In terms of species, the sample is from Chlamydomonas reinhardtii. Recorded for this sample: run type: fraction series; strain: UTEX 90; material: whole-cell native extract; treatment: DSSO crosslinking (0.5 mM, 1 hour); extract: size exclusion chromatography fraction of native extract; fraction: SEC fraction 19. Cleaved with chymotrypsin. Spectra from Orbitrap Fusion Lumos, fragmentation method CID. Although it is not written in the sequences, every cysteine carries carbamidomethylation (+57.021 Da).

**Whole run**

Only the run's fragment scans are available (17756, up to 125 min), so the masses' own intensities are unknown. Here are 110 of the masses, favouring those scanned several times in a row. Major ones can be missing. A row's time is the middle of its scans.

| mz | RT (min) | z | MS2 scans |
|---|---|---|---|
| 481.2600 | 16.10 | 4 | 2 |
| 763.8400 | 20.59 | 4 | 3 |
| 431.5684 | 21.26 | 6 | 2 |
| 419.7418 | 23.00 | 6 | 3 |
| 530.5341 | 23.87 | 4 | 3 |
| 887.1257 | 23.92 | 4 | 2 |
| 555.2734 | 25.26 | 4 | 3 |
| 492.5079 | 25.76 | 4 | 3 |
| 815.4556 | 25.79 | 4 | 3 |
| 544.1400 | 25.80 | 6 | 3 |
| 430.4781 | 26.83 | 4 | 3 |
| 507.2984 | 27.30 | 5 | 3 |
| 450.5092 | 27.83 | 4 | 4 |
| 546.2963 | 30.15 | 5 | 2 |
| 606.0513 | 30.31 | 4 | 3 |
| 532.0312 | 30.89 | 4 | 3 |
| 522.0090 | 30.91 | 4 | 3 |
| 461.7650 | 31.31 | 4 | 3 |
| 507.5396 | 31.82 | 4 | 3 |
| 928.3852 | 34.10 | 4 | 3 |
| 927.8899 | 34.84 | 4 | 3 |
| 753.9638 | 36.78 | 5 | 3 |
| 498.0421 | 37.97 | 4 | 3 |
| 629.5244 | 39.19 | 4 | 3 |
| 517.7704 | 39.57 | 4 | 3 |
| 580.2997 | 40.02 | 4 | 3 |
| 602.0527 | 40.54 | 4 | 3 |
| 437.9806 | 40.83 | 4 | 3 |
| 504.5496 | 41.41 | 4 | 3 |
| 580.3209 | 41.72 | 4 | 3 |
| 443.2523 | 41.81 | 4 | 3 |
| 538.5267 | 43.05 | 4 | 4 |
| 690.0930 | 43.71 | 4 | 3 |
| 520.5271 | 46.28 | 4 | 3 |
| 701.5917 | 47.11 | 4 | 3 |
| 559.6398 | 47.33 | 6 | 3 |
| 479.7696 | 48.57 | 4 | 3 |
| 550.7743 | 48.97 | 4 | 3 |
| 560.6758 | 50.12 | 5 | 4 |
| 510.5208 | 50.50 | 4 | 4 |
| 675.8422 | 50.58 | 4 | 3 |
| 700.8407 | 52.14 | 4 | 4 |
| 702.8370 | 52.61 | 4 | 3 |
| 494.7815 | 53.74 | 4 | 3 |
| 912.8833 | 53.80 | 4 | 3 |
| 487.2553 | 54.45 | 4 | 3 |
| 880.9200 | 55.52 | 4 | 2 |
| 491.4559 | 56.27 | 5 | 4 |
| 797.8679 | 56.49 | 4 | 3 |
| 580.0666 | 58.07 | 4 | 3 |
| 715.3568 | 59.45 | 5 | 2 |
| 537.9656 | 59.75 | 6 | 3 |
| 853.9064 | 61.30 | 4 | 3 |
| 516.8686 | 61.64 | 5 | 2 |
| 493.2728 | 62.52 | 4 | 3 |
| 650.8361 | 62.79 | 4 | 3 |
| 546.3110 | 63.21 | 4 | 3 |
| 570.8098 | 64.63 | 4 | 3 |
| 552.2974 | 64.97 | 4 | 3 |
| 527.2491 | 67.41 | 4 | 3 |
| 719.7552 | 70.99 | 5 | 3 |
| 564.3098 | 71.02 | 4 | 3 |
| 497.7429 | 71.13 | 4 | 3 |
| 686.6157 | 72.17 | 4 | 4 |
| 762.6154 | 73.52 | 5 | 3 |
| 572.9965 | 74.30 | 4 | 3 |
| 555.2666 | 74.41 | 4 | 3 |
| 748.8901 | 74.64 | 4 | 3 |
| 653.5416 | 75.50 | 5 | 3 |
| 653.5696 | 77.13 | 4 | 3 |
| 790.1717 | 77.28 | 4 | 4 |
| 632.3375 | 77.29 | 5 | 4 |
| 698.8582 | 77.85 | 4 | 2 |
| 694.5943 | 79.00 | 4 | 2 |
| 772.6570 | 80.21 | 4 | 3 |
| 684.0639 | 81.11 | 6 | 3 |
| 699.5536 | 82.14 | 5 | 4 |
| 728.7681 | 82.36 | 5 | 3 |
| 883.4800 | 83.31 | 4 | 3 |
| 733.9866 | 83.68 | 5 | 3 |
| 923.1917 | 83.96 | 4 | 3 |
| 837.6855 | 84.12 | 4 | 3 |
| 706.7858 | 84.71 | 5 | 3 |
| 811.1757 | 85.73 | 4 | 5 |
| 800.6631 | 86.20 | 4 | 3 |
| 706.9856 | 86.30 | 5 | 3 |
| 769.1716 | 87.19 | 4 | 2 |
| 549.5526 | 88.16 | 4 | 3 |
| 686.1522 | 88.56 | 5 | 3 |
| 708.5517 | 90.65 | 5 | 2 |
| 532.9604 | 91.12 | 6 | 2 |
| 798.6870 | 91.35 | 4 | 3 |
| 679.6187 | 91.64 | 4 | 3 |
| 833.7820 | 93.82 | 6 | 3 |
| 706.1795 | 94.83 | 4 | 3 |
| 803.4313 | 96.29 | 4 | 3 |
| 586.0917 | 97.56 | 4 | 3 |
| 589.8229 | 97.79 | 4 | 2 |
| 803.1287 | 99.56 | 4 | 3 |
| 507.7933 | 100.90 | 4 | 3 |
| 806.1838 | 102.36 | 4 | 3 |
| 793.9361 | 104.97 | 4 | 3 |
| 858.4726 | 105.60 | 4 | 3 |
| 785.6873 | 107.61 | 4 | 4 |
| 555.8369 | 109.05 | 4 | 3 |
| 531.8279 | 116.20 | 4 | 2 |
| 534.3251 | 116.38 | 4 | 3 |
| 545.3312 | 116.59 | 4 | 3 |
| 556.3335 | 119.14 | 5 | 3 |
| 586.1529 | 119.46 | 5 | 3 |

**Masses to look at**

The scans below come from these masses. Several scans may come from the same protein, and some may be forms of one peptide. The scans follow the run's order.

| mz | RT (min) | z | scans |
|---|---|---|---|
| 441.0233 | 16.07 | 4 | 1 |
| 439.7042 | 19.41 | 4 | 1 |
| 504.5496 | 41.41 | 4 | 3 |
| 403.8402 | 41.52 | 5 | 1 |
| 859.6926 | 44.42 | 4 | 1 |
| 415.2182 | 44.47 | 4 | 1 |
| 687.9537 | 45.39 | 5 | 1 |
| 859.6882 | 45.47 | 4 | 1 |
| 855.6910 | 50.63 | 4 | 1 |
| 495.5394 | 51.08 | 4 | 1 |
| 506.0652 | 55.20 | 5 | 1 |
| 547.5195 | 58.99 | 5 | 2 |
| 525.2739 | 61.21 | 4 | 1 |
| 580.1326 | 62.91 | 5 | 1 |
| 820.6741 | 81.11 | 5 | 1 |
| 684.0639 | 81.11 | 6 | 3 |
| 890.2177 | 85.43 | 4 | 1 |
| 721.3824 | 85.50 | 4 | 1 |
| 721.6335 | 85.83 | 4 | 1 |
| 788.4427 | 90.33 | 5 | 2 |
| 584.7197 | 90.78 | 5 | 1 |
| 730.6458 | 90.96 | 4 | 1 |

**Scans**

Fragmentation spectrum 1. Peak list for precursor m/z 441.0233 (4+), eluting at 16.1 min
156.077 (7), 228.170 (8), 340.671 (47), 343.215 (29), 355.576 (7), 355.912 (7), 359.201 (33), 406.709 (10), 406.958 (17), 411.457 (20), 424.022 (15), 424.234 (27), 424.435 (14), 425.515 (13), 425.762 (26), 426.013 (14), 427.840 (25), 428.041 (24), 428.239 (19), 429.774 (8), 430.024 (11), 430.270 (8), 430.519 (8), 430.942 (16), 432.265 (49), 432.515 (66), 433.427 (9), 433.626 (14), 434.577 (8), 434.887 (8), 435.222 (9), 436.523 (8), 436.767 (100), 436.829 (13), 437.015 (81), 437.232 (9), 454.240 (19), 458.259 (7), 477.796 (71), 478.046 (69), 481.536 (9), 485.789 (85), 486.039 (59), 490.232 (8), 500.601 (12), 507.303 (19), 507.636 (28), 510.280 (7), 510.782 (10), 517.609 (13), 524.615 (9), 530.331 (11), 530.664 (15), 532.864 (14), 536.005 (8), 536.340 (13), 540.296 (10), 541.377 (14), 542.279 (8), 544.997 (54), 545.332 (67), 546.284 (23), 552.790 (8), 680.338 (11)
Peak labels: y(1) 156.077; b(6)+++ 228.170; y(6)++ 340.671; parent-H2O++++ 436.523; parent-NH3++++ 436.767; parent-NH3++++ M+1 437.015; y(4) 454.240; y(14)+++ 507.303; y(14)+++ M+1 507.636; b(10)-NH3++ 532.864; b(15)+++ 536.005; b(15)+++ M+1 536.340; y(10)++ 540.296; b(10)++ 541.377; y(15)+++ 544.997; y(15)+++ M+1 545.332; y(6) 680.338
Sequence: KILKAKGKITPEINAH, 55%; alternatively other, 45%
Protein: ATP synthase subunit alpha (atpA, Q96550), if the peptide is right

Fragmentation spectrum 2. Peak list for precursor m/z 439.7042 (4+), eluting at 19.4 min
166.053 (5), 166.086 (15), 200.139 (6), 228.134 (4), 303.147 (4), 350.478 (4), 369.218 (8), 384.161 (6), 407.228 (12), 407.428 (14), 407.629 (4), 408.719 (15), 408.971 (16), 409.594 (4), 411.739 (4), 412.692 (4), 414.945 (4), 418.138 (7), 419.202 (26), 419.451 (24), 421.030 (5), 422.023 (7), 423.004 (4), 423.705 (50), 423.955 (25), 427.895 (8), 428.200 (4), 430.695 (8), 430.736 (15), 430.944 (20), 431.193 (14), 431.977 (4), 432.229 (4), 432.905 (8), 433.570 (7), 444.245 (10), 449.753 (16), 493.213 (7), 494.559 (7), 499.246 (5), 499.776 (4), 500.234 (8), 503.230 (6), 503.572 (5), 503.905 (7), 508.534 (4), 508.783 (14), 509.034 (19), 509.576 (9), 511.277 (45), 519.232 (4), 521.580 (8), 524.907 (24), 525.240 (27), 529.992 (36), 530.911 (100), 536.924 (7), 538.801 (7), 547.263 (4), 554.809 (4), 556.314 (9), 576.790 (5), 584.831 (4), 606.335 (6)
Peak labels: none made
Sequence: unassigned

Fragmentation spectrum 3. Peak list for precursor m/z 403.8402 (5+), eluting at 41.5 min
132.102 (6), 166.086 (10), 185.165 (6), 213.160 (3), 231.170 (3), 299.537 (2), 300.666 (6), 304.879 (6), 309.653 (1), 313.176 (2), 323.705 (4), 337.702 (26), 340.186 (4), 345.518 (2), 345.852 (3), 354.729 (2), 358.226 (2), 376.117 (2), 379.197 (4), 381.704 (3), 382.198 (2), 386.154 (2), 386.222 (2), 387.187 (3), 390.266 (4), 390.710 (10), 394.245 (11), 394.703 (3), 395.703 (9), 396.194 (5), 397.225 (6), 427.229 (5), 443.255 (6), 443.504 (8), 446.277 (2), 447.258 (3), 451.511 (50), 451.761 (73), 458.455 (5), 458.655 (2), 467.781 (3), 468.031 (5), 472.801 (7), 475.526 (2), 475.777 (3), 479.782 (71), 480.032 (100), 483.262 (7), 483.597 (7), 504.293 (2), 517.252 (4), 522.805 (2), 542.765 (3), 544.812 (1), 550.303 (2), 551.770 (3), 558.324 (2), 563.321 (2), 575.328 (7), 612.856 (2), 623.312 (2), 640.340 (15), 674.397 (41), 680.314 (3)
Peak labels: y(1) 166.086; a(2) 185.165; b(2) 213.160; y(4) 550.303; b(10)++ 563.321; b(11)++ 612.856
Sequence: VLERGARLTEVLKQKQF, 90%
Protein: ATP synthase subunit alpha (atpA, Q96550)

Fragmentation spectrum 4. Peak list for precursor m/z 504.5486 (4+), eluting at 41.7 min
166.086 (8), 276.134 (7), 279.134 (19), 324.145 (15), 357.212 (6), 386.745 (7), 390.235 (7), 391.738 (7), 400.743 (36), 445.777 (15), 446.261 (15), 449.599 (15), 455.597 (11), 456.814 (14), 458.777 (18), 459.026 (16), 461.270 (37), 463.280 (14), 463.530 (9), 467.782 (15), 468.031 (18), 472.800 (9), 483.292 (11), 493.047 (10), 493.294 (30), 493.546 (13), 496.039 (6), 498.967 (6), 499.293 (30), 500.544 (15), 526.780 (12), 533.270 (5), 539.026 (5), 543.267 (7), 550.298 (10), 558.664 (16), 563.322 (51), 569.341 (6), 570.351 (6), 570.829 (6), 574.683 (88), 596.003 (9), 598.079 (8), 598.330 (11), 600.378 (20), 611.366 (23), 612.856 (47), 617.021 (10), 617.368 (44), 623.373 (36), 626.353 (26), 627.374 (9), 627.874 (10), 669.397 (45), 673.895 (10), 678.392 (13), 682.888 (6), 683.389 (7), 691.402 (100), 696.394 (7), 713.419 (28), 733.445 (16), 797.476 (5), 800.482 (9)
The same neutral mass as scan 3, at another charge and at about the same time. Recurring here: scan 3's b(10)++, b(11)++, y(1) and y(4).
Peak labels: y(1) 166.086; y(2)-H2O 276.134; b(7)++ 391.738; y(7)++ 445.777; y(4)-NH3 533.270; y(4) 550.298; y(14)+++ 558.664; b(10)++ 563.322; b(15)+++ 574.683; b(11)++ 612.856; y(10)++ 617.368; b(12)++ 669.397; y(5) 678.392; b(13)++ 733.445; b(14)++ 797.476
Sequence: VLERGARLTEVLKQKQF, 99%
Protein: ATP synthase subunit alpha (atpA, Q96550)

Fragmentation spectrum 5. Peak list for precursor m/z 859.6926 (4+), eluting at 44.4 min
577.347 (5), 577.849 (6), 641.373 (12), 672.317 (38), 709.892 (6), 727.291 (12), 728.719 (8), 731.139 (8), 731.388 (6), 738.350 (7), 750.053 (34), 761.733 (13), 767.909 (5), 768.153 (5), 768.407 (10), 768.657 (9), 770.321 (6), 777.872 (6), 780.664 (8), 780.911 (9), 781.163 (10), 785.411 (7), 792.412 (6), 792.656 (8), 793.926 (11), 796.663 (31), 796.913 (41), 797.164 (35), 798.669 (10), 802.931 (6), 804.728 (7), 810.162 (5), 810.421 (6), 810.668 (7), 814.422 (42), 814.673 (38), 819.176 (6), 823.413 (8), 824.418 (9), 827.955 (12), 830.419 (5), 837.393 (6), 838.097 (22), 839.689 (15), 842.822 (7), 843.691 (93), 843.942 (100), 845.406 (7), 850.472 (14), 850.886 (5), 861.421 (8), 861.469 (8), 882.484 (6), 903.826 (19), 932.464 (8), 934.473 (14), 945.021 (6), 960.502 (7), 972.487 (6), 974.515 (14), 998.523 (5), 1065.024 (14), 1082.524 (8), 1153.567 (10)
Peak labels: b(5) 641.373; y(6) 727.291; b(20)+++ 761.733; b(21)+++ 785.411; parent-CH4SO++++ 843.691; parent-CH4SO++++ M+1 843.942; b(24)+++ 903.826; y(25)+++ 932.464; b(16)++ 934.473; b(26)+++ 974.515; b(17)++ 998.523; y(9) 1082.524; y(10) 1153.567
Sequence: KIQRDM(+15.99)AERGHSLESIKSSIAARKPDFDAY, 60%; alternatively other, 40%
Protein: Phosphoribulokinase, chloroplastic (PRKA, P19824), if the peptide is right

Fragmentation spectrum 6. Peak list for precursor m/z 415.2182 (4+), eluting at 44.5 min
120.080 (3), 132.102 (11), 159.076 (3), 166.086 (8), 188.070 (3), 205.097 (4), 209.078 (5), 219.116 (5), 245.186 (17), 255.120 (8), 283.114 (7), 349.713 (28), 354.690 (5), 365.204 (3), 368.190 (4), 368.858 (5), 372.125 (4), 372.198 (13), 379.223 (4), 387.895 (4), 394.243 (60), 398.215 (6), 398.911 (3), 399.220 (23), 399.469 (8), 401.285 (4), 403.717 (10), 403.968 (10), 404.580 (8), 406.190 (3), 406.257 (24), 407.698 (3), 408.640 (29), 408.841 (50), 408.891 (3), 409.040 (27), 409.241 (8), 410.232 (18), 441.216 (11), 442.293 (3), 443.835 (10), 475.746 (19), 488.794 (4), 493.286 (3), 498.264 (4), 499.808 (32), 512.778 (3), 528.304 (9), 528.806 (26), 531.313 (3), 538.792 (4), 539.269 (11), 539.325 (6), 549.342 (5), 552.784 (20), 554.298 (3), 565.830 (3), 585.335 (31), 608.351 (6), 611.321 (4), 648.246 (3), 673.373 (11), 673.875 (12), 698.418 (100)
Peak labels: imm F 120.080; y(1) 166.086; y(6)++ 354.690; b(10)+++ 368.858; parent-CH4SO++++ 399.220; parent-CH4SO++++ M+1 399.469; y(3) 441.216; b(8)++ 475.746; b(13)+++ 498.264; b(5)-NH3 539.325; b(10)++ 552.784; y(4) 554.298; y(5) 611.321; b(12)++ 673.373; b(12)++ M+1 673.875
Sequence: GRKLTCSFPGIKM(+15.99)F, 90%
Protein: Phosphoribulokinase, chloroplastic (PRKA, P19824)

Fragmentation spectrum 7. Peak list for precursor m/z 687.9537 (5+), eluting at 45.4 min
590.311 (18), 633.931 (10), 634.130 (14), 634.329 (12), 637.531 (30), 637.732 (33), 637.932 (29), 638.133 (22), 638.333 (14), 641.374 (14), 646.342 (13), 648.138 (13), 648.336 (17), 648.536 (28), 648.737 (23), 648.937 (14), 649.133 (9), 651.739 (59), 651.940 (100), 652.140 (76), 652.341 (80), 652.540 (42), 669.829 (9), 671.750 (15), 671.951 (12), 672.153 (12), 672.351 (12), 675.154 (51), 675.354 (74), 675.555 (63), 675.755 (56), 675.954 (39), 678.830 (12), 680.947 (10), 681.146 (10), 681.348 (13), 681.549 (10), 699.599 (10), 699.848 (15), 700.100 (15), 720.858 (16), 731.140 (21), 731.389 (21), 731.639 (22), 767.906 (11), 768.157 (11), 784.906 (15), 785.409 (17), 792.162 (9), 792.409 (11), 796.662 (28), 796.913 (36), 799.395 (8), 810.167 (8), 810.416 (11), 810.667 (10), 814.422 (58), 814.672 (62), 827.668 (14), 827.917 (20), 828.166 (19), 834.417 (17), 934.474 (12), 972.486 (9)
Peak labels: y(16)+++ 590.311; b(5) 641.374; parent-CH4SO^5 675.154; parent-CH4SO^5 M+1 675.354; parent-CH4SO^5 M+2 675.555; parent-CH4SO^5 M+3 675.755; y(13)++ 720.858; y(14)++ 784.906; b(21)+++ 785.409; b(14)++ 834.417; b(16)++ 934.474
Sequence: KIQRDM(+15.99)AERGHSLESIKSSIAARKPDFDAY, 60%; alternatively other, 40%
Protein: Phosphoribulokinase, chloroplastic (PRKA, P19824), if the peptide is right

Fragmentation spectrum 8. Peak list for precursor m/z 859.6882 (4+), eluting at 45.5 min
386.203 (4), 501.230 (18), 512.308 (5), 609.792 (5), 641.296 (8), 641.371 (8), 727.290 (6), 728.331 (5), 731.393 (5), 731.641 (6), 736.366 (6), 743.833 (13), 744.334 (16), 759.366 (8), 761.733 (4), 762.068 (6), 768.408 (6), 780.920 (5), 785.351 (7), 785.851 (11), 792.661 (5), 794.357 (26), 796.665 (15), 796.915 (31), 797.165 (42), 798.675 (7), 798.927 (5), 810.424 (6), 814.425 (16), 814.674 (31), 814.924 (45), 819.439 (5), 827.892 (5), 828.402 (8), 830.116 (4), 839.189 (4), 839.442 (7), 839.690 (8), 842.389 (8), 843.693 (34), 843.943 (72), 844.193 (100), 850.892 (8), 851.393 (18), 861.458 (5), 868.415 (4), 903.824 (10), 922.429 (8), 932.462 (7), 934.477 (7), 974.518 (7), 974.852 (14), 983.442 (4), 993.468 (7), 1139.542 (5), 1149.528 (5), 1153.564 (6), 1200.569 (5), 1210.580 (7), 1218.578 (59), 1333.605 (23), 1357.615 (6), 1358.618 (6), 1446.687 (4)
Peak labels: b(5) 641.371; y(6) 727.290; b(20)+++ 761.733; b(20)+++ M+1 762.068; parent-CH4SO++++ 843.693; parent-CH4SO++++ M+1 843.943; parent-CH4SO++++ M+2 844.193; b(24)+++ 903.824; y(25)+++ 932.462; b(16)++ 934.477; b(26)+++ 974.518; b(26)+++ M+1 974.852; y(10) 1153.564; y(26)-H2O++ 1446.687
Sequence: KIQRDM(+15.99)AERGHSLESIKSSIAARKPDFDAY, 60%; alternatively other, 40%
Protein: Phosphoribulokinase, chloroplastic (PRKA, P19824), if the peptide is right

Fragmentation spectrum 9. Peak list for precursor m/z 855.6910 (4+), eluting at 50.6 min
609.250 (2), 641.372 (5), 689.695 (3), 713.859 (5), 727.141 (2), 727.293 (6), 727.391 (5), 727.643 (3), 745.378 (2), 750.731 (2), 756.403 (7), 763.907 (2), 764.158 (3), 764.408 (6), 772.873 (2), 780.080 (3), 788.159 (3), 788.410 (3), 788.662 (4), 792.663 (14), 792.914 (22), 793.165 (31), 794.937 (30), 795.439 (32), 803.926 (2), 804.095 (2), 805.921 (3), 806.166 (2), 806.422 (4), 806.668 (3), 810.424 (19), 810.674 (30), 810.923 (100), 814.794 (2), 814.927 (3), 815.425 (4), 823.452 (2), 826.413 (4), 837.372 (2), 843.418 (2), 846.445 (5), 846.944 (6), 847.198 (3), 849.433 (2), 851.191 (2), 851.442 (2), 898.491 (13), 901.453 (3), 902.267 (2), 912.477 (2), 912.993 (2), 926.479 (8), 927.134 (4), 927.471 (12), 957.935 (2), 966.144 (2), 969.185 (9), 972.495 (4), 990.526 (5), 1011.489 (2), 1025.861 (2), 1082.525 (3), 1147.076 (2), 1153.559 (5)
Peak labels: b(5) 641.372; b(18)+++ 689.695; y(6) 727.293; b(20)+++ 756.403; b(21)+++ 780.080; b(14)++ 826.413; y(7)-H2O 837.372; parent-H2O++++ 851.191; parent-NH3++++ 851.442; b(24)+++ 898.491; b(16)++ 926.479; y(25)+++ 927.134; y(25)+++ M+1 927.471; b(26)+++ 969.185; b(8) 972.495; b(17)++ 990.526; y(8) 1011.489; y(9) 1082.525; y(10) 1153.559
Sequence: KIQRDMAERGHSLESIKSSIAARKPDFDAY, 90%
Protein: Phosphoribulokinase, chloroplastic (PRKA, P19824)

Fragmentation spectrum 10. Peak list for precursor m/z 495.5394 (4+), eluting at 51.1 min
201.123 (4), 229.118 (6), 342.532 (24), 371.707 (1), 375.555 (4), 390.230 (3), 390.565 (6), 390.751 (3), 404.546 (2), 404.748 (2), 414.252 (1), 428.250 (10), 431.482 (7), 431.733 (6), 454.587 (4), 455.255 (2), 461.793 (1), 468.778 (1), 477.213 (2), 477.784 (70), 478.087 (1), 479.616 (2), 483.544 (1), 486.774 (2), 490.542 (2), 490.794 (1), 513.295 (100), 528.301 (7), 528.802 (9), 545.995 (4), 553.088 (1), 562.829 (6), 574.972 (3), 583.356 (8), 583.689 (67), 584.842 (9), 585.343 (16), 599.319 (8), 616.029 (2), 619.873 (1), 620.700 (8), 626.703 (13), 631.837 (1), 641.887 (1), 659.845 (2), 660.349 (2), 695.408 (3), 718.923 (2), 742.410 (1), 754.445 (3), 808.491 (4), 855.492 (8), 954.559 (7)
Peak labels: y(9)+++ 342.532; b(8)++ 371.707; y(10)+++ 375.555; b(9)++ 428.250; b(10)-H2O++ 468.778; b(10)++ 477.784; y(9)++ 513.295; y(10)++ 562.829; y(18)+++ 626.703; b(8) 742.410; b(9) 855.492; b(10) 954.559
Sequence: TGVKAVDALVPIGRGQREL, 60%; alternatively other, 40%
Protein: ATP synthase subunit alpha (atpA, Q96550), if the peptide is right

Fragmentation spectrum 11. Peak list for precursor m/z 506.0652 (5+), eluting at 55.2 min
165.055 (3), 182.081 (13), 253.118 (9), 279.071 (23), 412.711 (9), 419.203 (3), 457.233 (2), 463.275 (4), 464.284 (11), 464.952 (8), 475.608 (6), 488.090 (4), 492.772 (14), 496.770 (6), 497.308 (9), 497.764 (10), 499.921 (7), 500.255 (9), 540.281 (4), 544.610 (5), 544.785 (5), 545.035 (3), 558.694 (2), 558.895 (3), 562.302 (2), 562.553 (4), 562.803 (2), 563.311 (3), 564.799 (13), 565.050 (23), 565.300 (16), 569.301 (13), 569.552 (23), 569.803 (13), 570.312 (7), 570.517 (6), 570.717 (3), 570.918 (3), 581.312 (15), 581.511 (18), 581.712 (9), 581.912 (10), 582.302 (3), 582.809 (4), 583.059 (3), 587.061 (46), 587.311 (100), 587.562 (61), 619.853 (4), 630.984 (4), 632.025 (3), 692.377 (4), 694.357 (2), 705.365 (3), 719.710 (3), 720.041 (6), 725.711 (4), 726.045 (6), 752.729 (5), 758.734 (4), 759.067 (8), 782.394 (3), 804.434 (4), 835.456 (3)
Peak labels: y(1) 182.081; y(2) 253.118; b(7)-H2O++ 412.711; b(3) 419.203; b(8)++ 457.233; b(9)-H2O++ 497.764; b(14)+++ 544.610; b(10)++ 563.311; b(15)+++ 582.302; b(11)++ 619.853; b(12)-H2O++ 692.377; b(6) 705.365; b(19)+++ 725.711; b(19)+++ M+1 726.045; b(20)+++ 758.734; b(20)+++ M+1 759.067
Sequence: FRDTGKHAVIIYDDLSKQSVAY, 90%
Protein: ATP synthase subunit alpha (atpA, Q96550)

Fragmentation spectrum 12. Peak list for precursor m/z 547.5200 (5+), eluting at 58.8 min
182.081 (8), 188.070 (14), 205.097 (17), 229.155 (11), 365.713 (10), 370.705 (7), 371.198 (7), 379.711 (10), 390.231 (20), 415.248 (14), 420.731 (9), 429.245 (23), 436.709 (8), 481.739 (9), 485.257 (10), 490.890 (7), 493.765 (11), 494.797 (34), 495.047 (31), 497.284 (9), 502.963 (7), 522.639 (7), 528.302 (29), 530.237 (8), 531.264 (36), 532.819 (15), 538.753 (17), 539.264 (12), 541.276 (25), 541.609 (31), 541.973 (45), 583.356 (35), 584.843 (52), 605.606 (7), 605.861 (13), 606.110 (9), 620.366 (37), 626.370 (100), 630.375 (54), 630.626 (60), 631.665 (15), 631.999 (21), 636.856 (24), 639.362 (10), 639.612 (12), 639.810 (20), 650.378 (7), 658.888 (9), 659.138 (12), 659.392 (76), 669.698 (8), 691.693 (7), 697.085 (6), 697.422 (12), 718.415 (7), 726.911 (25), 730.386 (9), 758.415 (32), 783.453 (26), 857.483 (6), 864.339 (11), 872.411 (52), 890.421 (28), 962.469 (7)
Peak labels: y(2) 229.155; b(7)-H2O++ 370.705; b(7)-NH3++ 371.198; b(7)++ 379.711; y(10)+++ 390.231; b(8)-NH3++ 420.731; b(8)++ 429.245; b(9)-NH3++ 485.257; b(9)++ 493.765; y(14)+++ 502.963; b(15)+++ 522.639; y(9)++ 528.302; b(5)-NH3 541.276; y(16)+++ 583.356; y(10)++ 584.843; y(17)+++ 626.370; y(18)+++ 659.392; y(19)+++ 697.085; y(19)+++ M+1 697.422; y(13)++ 718.415; b(14)++ 726.911; b(7) 758.415; b(15)++ 783.453; b(8) 857.483
Sequence: TNVRSSLVEIKAPGIIARQSVREPL, 90%
Protein: ATP synthase subunit alpha (atpA, Q96550)

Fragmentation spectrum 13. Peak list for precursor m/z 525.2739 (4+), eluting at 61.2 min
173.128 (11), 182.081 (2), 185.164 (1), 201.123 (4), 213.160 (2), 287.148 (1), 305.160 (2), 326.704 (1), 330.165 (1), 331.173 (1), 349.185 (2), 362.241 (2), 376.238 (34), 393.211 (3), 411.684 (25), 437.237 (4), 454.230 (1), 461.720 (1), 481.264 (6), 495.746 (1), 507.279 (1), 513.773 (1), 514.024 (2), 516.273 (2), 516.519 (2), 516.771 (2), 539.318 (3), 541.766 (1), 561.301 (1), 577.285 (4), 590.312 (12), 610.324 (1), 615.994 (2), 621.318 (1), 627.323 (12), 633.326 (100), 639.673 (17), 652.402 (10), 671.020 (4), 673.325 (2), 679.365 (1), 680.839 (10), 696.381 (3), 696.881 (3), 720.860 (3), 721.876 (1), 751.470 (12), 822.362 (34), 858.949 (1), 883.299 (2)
Peak labels: a(2) 173.128; y(1) 182.081; b(2) 201.123; b(3) 330.165; y(9)++ 541.766; y(15)+++ 561.301; y(10)++ 577.285; y(16)+++ 590.312; b(17)+++ 615.994; y(17)+++ 633.326; b(18)+++ 639.673; y(18)+++ 671.020; y(13)++ 720.860
Sequence: SLESIKSSIAARKPDFDAY, 99%
Protein: Phosphoribulokinase, chloroplastic (PRKA, P19824)

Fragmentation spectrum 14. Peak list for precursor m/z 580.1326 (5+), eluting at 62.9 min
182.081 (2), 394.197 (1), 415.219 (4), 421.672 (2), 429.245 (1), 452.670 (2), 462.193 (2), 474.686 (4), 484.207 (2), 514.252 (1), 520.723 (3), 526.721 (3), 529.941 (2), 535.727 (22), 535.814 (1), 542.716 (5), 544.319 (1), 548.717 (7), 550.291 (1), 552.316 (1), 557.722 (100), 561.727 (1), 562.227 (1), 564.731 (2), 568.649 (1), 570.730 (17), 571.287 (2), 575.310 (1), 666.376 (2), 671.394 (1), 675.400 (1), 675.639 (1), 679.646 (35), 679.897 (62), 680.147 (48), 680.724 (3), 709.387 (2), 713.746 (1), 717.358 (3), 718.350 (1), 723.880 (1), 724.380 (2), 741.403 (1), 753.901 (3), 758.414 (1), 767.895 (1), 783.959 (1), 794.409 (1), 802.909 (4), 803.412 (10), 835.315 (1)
Against scan 12, this peptide measures about 163.06 Da heavier. The peaks in common include scan 12's b(7) and b(8)++. Moved by the same mass, divided by the ion's charge: scan 12's y(10)++ to 666.376 (y(11)++ here), y(17)+++ to 680.724 (y(18)+++ here), y(18)+++ to 713.746 (y(19)+++ here).
Peak labels: y(1) 182.081; b(8)++ 429.245; y(11)++ 666.376; y(18)+++ 680.724; y(19)+++ 713.746; b(7) 758.414
Sequence: TNVRSSLVEIKAPGIIARQSVREPLY, 60%; alternatively other, 40%
Protein: ATP synthase subunit alpha (atpA, Q96550), if the peptide is right

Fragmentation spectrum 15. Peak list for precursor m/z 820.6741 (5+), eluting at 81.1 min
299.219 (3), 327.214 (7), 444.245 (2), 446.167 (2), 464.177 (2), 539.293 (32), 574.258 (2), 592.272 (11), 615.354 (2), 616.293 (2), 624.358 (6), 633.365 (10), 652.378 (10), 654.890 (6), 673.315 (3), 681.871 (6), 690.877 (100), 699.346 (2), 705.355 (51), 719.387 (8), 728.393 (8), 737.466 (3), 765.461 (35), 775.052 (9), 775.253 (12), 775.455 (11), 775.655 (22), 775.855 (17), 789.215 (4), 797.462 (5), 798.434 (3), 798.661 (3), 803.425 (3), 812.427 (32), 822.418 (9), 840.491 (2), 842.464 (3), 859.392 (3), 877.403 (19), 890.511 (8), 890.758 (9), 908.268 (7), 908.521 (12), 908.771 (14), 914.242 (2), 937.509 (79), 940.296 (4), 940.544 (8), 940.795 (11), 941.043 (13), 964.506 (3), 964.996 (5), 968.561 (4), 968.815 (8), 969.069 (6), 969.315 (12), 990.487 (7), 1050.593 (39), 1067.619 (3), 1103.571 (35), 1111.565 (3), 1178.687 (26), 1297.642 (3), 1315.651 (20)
Peak labels: y(12)++ 654.890; y(36)^5 775.052; y(36)^5 M+1 775.253; y(36)^5 M+2 775.455; y(36)^5 M+3 775.655; y(15)++ 797.462; y(7)-NH3 798.434
Sequence: VEIKAPGIIARQSVREPLYTGVKAVDALVPIGRGQREL, 60%; alternatively other, 40%
Protein: ATP synthase subunit alpha (atpA, Q96550), if the peptide is right

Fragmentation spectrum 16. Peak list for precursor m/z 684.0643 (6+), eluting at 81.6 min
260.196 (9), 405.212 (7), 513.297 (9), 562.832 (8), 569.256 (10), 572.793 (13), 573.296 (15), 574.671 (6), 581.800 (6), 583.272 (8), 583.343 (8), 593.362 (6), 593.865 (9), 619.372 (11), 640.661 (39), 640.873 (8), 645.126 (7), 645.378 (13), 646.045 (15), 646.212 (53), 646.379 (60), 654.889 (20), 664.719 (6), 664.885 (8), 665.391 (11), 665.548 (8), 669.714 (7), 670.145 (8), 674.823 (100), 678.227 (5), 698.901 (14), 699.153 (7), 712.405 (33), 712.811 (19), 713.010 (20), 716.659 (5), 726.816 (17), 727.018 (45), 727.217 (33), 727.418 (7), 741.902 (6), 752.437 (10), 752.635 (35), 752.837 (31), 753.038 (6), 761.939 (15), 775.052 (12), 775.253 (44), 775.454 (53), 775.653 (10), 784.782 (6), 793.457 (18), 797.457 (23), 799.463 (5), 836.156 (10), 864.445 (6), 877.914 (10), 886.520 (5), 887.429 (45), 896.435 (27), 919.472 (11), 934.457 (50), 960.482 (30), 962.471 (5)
Peak labels: y(9)++ 513.297; y(10)++ 562.832; y(16)+++ 574.671; b(16)+++ 583.343; y(11)++ 619.372; y(36)^6 646.045; y(36)^6 M+1 646.212; y(12)-NH3++ 646.379; y(12)++ 654.889; y(13)++ 712.405; y(21)+++ 752.437; y(14)++ 761.939; y(22)+++ 784.782; b(22)+++ 793.457; y(15)++ 797.457; b(23)+++ 836.156
Sequence: VEIKAPGIIARQSVREPLYTGVKAVDALVPIGRGQREL, 90%
Protein: ATP synthase subunit alpha (atpA, Q96550)

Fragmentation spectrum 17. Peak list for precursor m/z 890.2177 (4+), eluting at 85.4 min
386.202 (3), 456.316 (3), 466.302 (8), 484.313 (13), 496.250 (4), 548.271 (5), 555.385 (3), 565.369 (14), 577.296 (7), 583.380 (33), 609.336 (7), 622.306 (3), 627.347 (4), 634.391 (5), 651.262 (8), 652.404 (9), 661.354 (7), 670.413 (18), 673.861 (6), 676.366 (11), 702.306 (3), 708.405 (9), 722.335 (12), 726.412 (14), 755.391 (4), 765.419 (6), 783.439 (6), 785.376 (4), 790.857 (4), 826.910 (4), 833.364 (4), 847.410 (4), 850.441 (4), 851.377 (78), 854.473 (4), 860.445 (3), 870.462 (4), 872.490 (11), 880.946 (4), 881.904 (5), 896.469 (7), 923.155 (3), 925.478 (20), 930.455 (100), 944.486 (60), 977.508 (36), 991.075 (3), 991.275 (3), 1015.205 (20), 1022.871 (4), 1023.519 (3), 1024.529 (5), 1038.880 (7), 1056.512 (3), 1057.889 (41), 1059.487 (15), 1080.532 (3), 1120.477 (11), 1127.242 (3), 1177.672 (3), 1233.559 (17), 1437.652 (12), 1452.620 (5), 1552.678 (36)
Peak labels: b(5) 386.202; b(7)-H2O 496.250; b(8)-H2O 609.336; b(8) 627.347; y(11)++ 673.861; b(9)-H2O 708.405; b(9) 726.412; b(10)-H2O 765.419; b(10) 783.439; y(6)-H2O 847.410; b(11) 870.462; y(23)+++ 896.469; y(24)+++ 925.478; y(25)+++ 944.486; y(26)+++ 977.508; y(27)+++ 1015.205; y(28)+++ 1038.880; y(29)+++ 1057.889
Sequence: SAGGIGALVGSPADLTLIRM(+15.99)QADATLPVEQRRNY via the M+1 peak, 60%; alternatively other, 40%
Protein: Mitochondrial substrate carrier protein (CHLRE_16g672650v5, A0A2K3CVN0), if the peptide is right

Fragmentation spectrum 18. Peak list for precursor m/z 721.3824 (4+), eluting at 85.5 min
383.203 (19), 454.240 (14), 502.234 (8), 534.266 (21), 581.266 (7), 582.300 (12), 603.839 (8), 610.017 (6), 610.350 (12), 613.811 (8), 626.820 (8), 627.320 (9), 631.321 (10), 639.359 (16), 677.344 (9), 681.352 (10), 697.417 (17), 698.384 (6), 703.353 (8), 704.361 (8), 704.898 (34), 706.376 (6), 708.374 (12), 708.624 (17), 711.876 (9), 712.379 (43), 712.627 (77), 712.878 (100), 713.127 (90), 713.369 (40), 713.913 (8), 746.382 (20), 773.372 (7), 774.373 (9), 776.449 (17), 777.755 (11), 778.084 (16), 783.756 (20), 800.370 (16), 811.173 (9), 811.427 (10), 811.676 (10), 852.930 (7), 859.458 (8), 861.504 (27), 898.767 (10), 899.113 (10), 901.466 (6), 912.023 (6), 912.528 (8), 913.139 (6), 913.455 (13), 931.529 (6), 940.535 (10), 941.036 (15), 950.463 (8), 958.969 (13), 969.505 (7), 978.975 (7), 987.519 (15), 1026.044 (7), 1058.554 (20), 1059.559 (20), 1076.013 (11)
Peak labels: b(10)++ 502.234; b(5) 534.266; b(12)++ 581.266; b(6) 631.321; y(13)++ 776.449; y(22)+++ 783.756; y(15)++ 861.504; y(16)++ 912.023; y(16)++ M+1 912.528; y(17)-H2O++ 931.529; y(17)++ 940.535; y(17)++ M+1 941.036
Sequence: KNSGFPGSNNGTGLFQTIVGLKVREVY, 60%; alternatively other, 40%
Protein: Phosphoribulokinase, chloroplastic (PRKA, P19824), if the peptide is right

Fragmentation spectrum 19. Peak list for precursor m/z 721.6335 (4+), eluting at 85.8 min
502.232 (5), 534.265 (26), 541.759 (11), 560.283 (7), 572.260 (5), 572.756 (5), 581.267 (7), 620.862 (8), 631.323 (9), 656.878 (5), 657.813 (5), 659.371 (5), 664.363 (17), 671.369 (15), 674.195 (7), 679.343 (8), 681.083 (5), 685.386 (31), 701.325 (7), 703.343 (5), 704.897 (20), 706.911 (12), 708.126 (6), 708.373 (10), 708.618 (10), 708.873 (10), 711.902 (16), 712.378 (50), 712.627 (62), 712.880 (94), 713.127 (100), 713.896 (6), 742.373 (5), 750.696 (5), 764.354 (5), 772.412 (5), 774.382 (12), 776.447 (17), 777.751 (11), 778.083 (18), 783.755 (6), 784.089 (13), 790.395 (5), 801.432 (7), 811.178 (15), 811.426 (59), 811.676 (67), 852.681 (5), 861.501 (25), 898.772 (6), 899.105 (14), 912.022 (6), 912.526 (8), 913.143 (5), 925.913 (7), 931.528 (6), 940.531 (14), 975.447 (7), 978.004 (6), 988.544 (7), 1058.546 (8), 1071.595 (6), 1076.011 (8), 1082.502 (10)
Peak labels: b(10)++ 502.232; b(5) 534.265; b(12)-H2O++ 572.260; b(12)-NH3++ 572.756; b(12)++ 581.267; b(6) 631.323; b(14)-NH3++ 657.813; y(13)++ 776.447; y(22)+++ 783.755; y(22)+++ M+1 784.089; y(15)++ 861.501; y(16)++ 912.022; y(16)++ M+1 912.526; y(17)-H2O++ 931.528; y(17)++ 940.531; y(18)-H2O++ 988.544
Sequence: KNSGFPGSNNGTGLFQTIVGLKVREVY via the M+1 peak, 60%; alternatively other, 40%
Protein: Phosphoribulokinase, chloroplastic (PRKA, P19824), if the peptide is right

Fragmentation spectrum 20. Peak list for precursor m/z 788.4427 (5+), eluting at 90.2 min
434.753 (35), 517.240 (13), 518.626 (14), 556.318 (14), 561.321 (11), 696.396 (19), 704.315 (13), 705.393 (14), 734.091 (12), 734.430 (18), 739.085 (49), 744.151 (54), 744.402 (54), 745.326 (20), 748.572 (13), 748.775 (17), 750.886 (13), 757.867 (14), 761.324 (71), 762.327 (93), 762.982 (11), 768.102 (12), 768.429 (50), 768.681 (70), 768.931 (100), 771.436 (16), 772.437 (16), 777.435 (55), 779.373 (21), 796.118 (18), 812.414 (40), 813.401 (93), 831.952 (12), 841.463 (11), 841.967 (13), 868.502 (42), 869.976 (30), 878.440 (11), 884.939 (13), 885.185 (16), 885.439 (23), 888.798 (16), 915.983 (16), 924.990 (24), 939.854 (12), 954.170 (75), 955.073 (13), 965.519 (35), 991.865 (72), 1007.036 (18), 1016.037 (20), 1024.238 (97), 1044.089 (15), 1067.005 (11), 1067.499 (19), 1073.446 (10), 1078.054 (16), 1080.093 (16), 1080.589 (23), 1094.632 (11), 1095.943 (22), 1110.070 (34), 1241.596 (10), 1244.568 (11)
Peak labels: b(8)++ 434.753; y(15)+++ 518.626; b(5) 556.318; b(11)++ 561.321; b(21)+++ 696.396; b(22)+++ 734.091; b(22)+++ M+1 734.430; y(15)-H2O++ 768.429; y(15)++ 777.435; y(16)++ 841.463; y(16)++ M+1 841.967; b(8) 868.502; y(17)++ 869.976; y(28)+++ 939.854; y(31)+++ 1024.238; b(21)++ 1044.089
Sequence: RTGQIVNVPVGPGTLGRVVDALGQPIDGKGPLTNVRSSL, 60%; alternatively other, 40%
Protein: ATP synthase subunit alpha (atpA, Q96550), if the peptide is right

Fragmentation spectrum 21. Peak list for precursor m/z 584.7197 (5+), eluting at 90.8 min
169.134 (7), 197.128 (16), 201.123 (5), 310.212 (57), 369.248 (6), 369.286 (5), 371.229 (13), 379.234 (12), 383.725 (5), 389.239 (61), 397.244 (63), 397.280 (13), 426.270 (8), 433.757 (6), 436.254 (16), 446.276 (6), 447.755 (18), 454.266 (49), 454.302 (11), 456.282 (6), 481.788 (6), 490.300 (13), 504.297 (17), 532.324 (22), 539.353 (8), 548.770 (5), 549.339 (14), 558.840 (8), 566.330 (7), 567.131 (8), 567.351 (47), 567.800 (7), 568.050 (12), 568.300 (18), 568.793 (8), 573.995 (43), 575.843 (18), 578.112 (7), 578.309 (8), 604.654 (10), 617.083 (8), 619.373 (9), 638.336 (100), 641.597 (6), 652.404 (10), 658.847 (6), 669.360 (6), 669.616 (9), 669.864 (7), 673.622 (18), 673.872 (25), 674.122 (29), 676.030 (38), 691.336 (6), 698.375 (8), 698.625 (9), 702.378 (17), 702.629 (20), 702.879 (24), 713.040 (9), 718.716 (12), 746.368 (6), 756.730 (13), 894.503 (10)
Peak labels: a(2) 201.123; b(7)++ 383.725; y(11)+++ 446.276; b(8)++ 447.755; b(4) 456.282; b(9)++ 504.297; y(4) 532.324; y(15)+++ 604.654; y(10)++ 619.373; y(16)+++ 638.336; b(6) 652.404; y(17)+++ 676.030; y(18)+++ 718.716; y(19)+++ 756.730; b(8) 894.503
Sequence: LDKVPVNQITACEDVILKHVDPRLF, 90%
Protein: ATP synthase subunit alpha (atpA, Q96550)

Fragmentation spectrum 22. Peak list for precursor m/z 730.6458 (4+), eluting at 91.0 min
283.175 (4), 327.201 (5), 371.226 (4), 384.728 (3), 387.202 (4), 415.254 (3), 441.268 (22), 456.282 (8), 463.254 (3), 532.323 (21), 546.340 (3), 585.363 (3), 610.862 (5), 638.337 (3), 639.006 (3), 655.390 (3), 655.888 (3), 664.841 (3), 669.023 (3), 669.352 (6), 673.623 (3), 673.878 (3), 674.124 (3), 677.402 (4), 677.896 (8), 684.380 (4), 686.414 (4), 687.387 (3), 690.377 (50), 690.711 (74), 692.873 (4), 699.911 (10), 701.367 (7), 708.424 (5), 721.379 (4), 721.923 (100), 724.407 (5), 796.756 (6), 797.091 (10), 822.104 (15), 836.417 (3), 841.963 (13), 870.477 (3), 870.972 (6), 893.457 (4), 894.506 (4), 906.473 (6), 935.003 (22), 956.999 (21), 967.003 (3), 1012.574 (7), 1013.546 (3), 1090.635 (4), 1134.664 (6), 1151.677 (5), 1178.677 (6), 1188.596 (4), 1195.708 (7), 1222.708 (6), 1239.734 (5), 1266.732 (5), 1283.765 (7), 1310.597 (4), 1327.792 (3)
The same neutral mass as scan 21, at another charge and at about the same time. Recurring here: that scan's b(4), b(8), y(4) and y(16)+++.
Peak labels: b(4) 456.282; y(4) 532.323; y(10)-NH3++ 610.862; y(16)+++ 638.337; y(23)++++ 673.623; y(23)++++ M+1 673.878; y(23)++++ M+2 674.124; b(21)+++ 796.756; b(21)+++ M+1 797.091; y(21)+++ 822.104; b(8) 894.506; y(15)++ 906.473; y(16)++ 956.999; y(17)++ 1013.546; b(10)-H2O 1090.635
Sequence: LDKVPVNQITACEDVILKHVDPRLF, 90%
Protein: ATP synthase subunit alpha (atpA, Q96550)

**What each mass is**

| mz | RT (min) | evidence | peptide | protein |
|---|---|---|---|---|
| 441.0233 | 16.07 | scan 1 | KILKAKGKITPEINAH (uncertain) | atpA, if the peptide is right |
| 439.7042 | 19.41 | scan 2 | unassigned | - |
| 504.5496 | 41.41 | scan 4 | VLERGARLTEVLKQKQF | atpA |
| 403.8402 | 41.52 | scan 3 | VLERGARLTEVLKQKQF | atpA |
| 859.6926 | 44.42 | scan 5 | KIQRDM(+15.99)AERGHSLESIKSSIAARKPDFDAY (uncertain) | PRKA, if the peptide is right |
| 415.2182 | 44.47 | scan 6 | GRKLTCSFPGIKM(+15.99)F | PRKA |
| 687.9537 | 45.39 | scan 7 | KIQRDM(+15.99)AERGHSLESIKSSIAARKPDFDAY (uncertain) | PRKA, if the peptide is right |
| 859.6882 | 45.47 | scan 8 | KIQRDM(+15.99)AERGHSLESIKSSIAARKPDFDAY (uncertain) | PRKA, if the peptide is right |
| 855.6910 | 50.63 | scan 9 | KIQRDMAERGHSLESIKSSIAARKPDFDAY | PRKA |
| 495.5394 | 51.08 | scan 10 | TGVKAVDALVPIGRGQREL (uncertain) | atpA, if the peptide is right |
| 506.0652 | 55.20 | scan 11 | FRDTGKHAVIIYDDLSKQSVAY | atpA |
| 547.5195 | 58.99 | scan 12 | TNVRSSLVEIKAPGIIARQSVREPL | atpA |
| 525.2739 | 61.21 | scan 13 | SLESIKSSIAARKPDFDAY | PRKA |
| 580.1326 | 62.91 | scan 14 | TNVRSSLVEIKAPGIIARQSVREPLY (uncertain) | atpA, if the peptide is right |
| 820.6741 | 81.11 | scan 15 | VEIKAPGIIARQSVREPLYTGVKAVDALVPIGRGQREL (uncertain) | atpA, if the peptide is right |
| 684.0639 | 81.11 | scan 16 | VEIKAPGIIARQSVREPLYTGVKAVDALVPIGRGQREL | atpA |
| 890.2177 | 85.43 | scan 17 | SAGGIGALVGSPADLTLIRM(+15.99)QADATLPVEQRRNY via the M+1 peak (uncertain) | Mitochondrial substrate carrier protein (A0A2K3CVN0), if the peptide is right |
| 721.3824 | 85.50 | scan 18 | KNSGFPGSNNGTGLFQTIVGLKVREVY (uncertain) | PRKA, if the peptide is right |
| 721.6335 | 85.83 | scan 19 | KNSGFPGSNNGTGLFQTIVGLKVREVY via the M+1 peak (uncertain) | PRKA, if the peptide is right |
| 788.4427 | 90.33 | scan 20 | RTGQIVNVPVGPGTLGRVVDALGQPIDGKGPLTNVRSSL (uncertain) | atpA, if the peptide is right |
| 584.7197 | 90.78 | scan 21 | LDKVPVNQITACEDVILKHVDPRLF | atpA |
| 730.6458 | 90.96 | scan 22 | LDKVPVNQITACEDVILKHVDPRLF | atpA |

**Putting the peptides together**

- Scans 3, 4, 11, 12, 16, 21 and 22: 5 peptides of ATP synthase subunit alpha (atpA, Q96550). These scans cover residues 185-229, 320-341, 480-496 and 516-540 of its 569 residues. Scans 1, 10, 14, 15 and 20 may belong here too.
- Scans 6, 9 and 13: 3 peptides of Phosphoribulokinase, chloroplastic (PRKA, P19824). These scans cover residues 187-216 and 275-288 of its 375 residues. Scans 5, 7, 8, 18 and 19 may belong here too.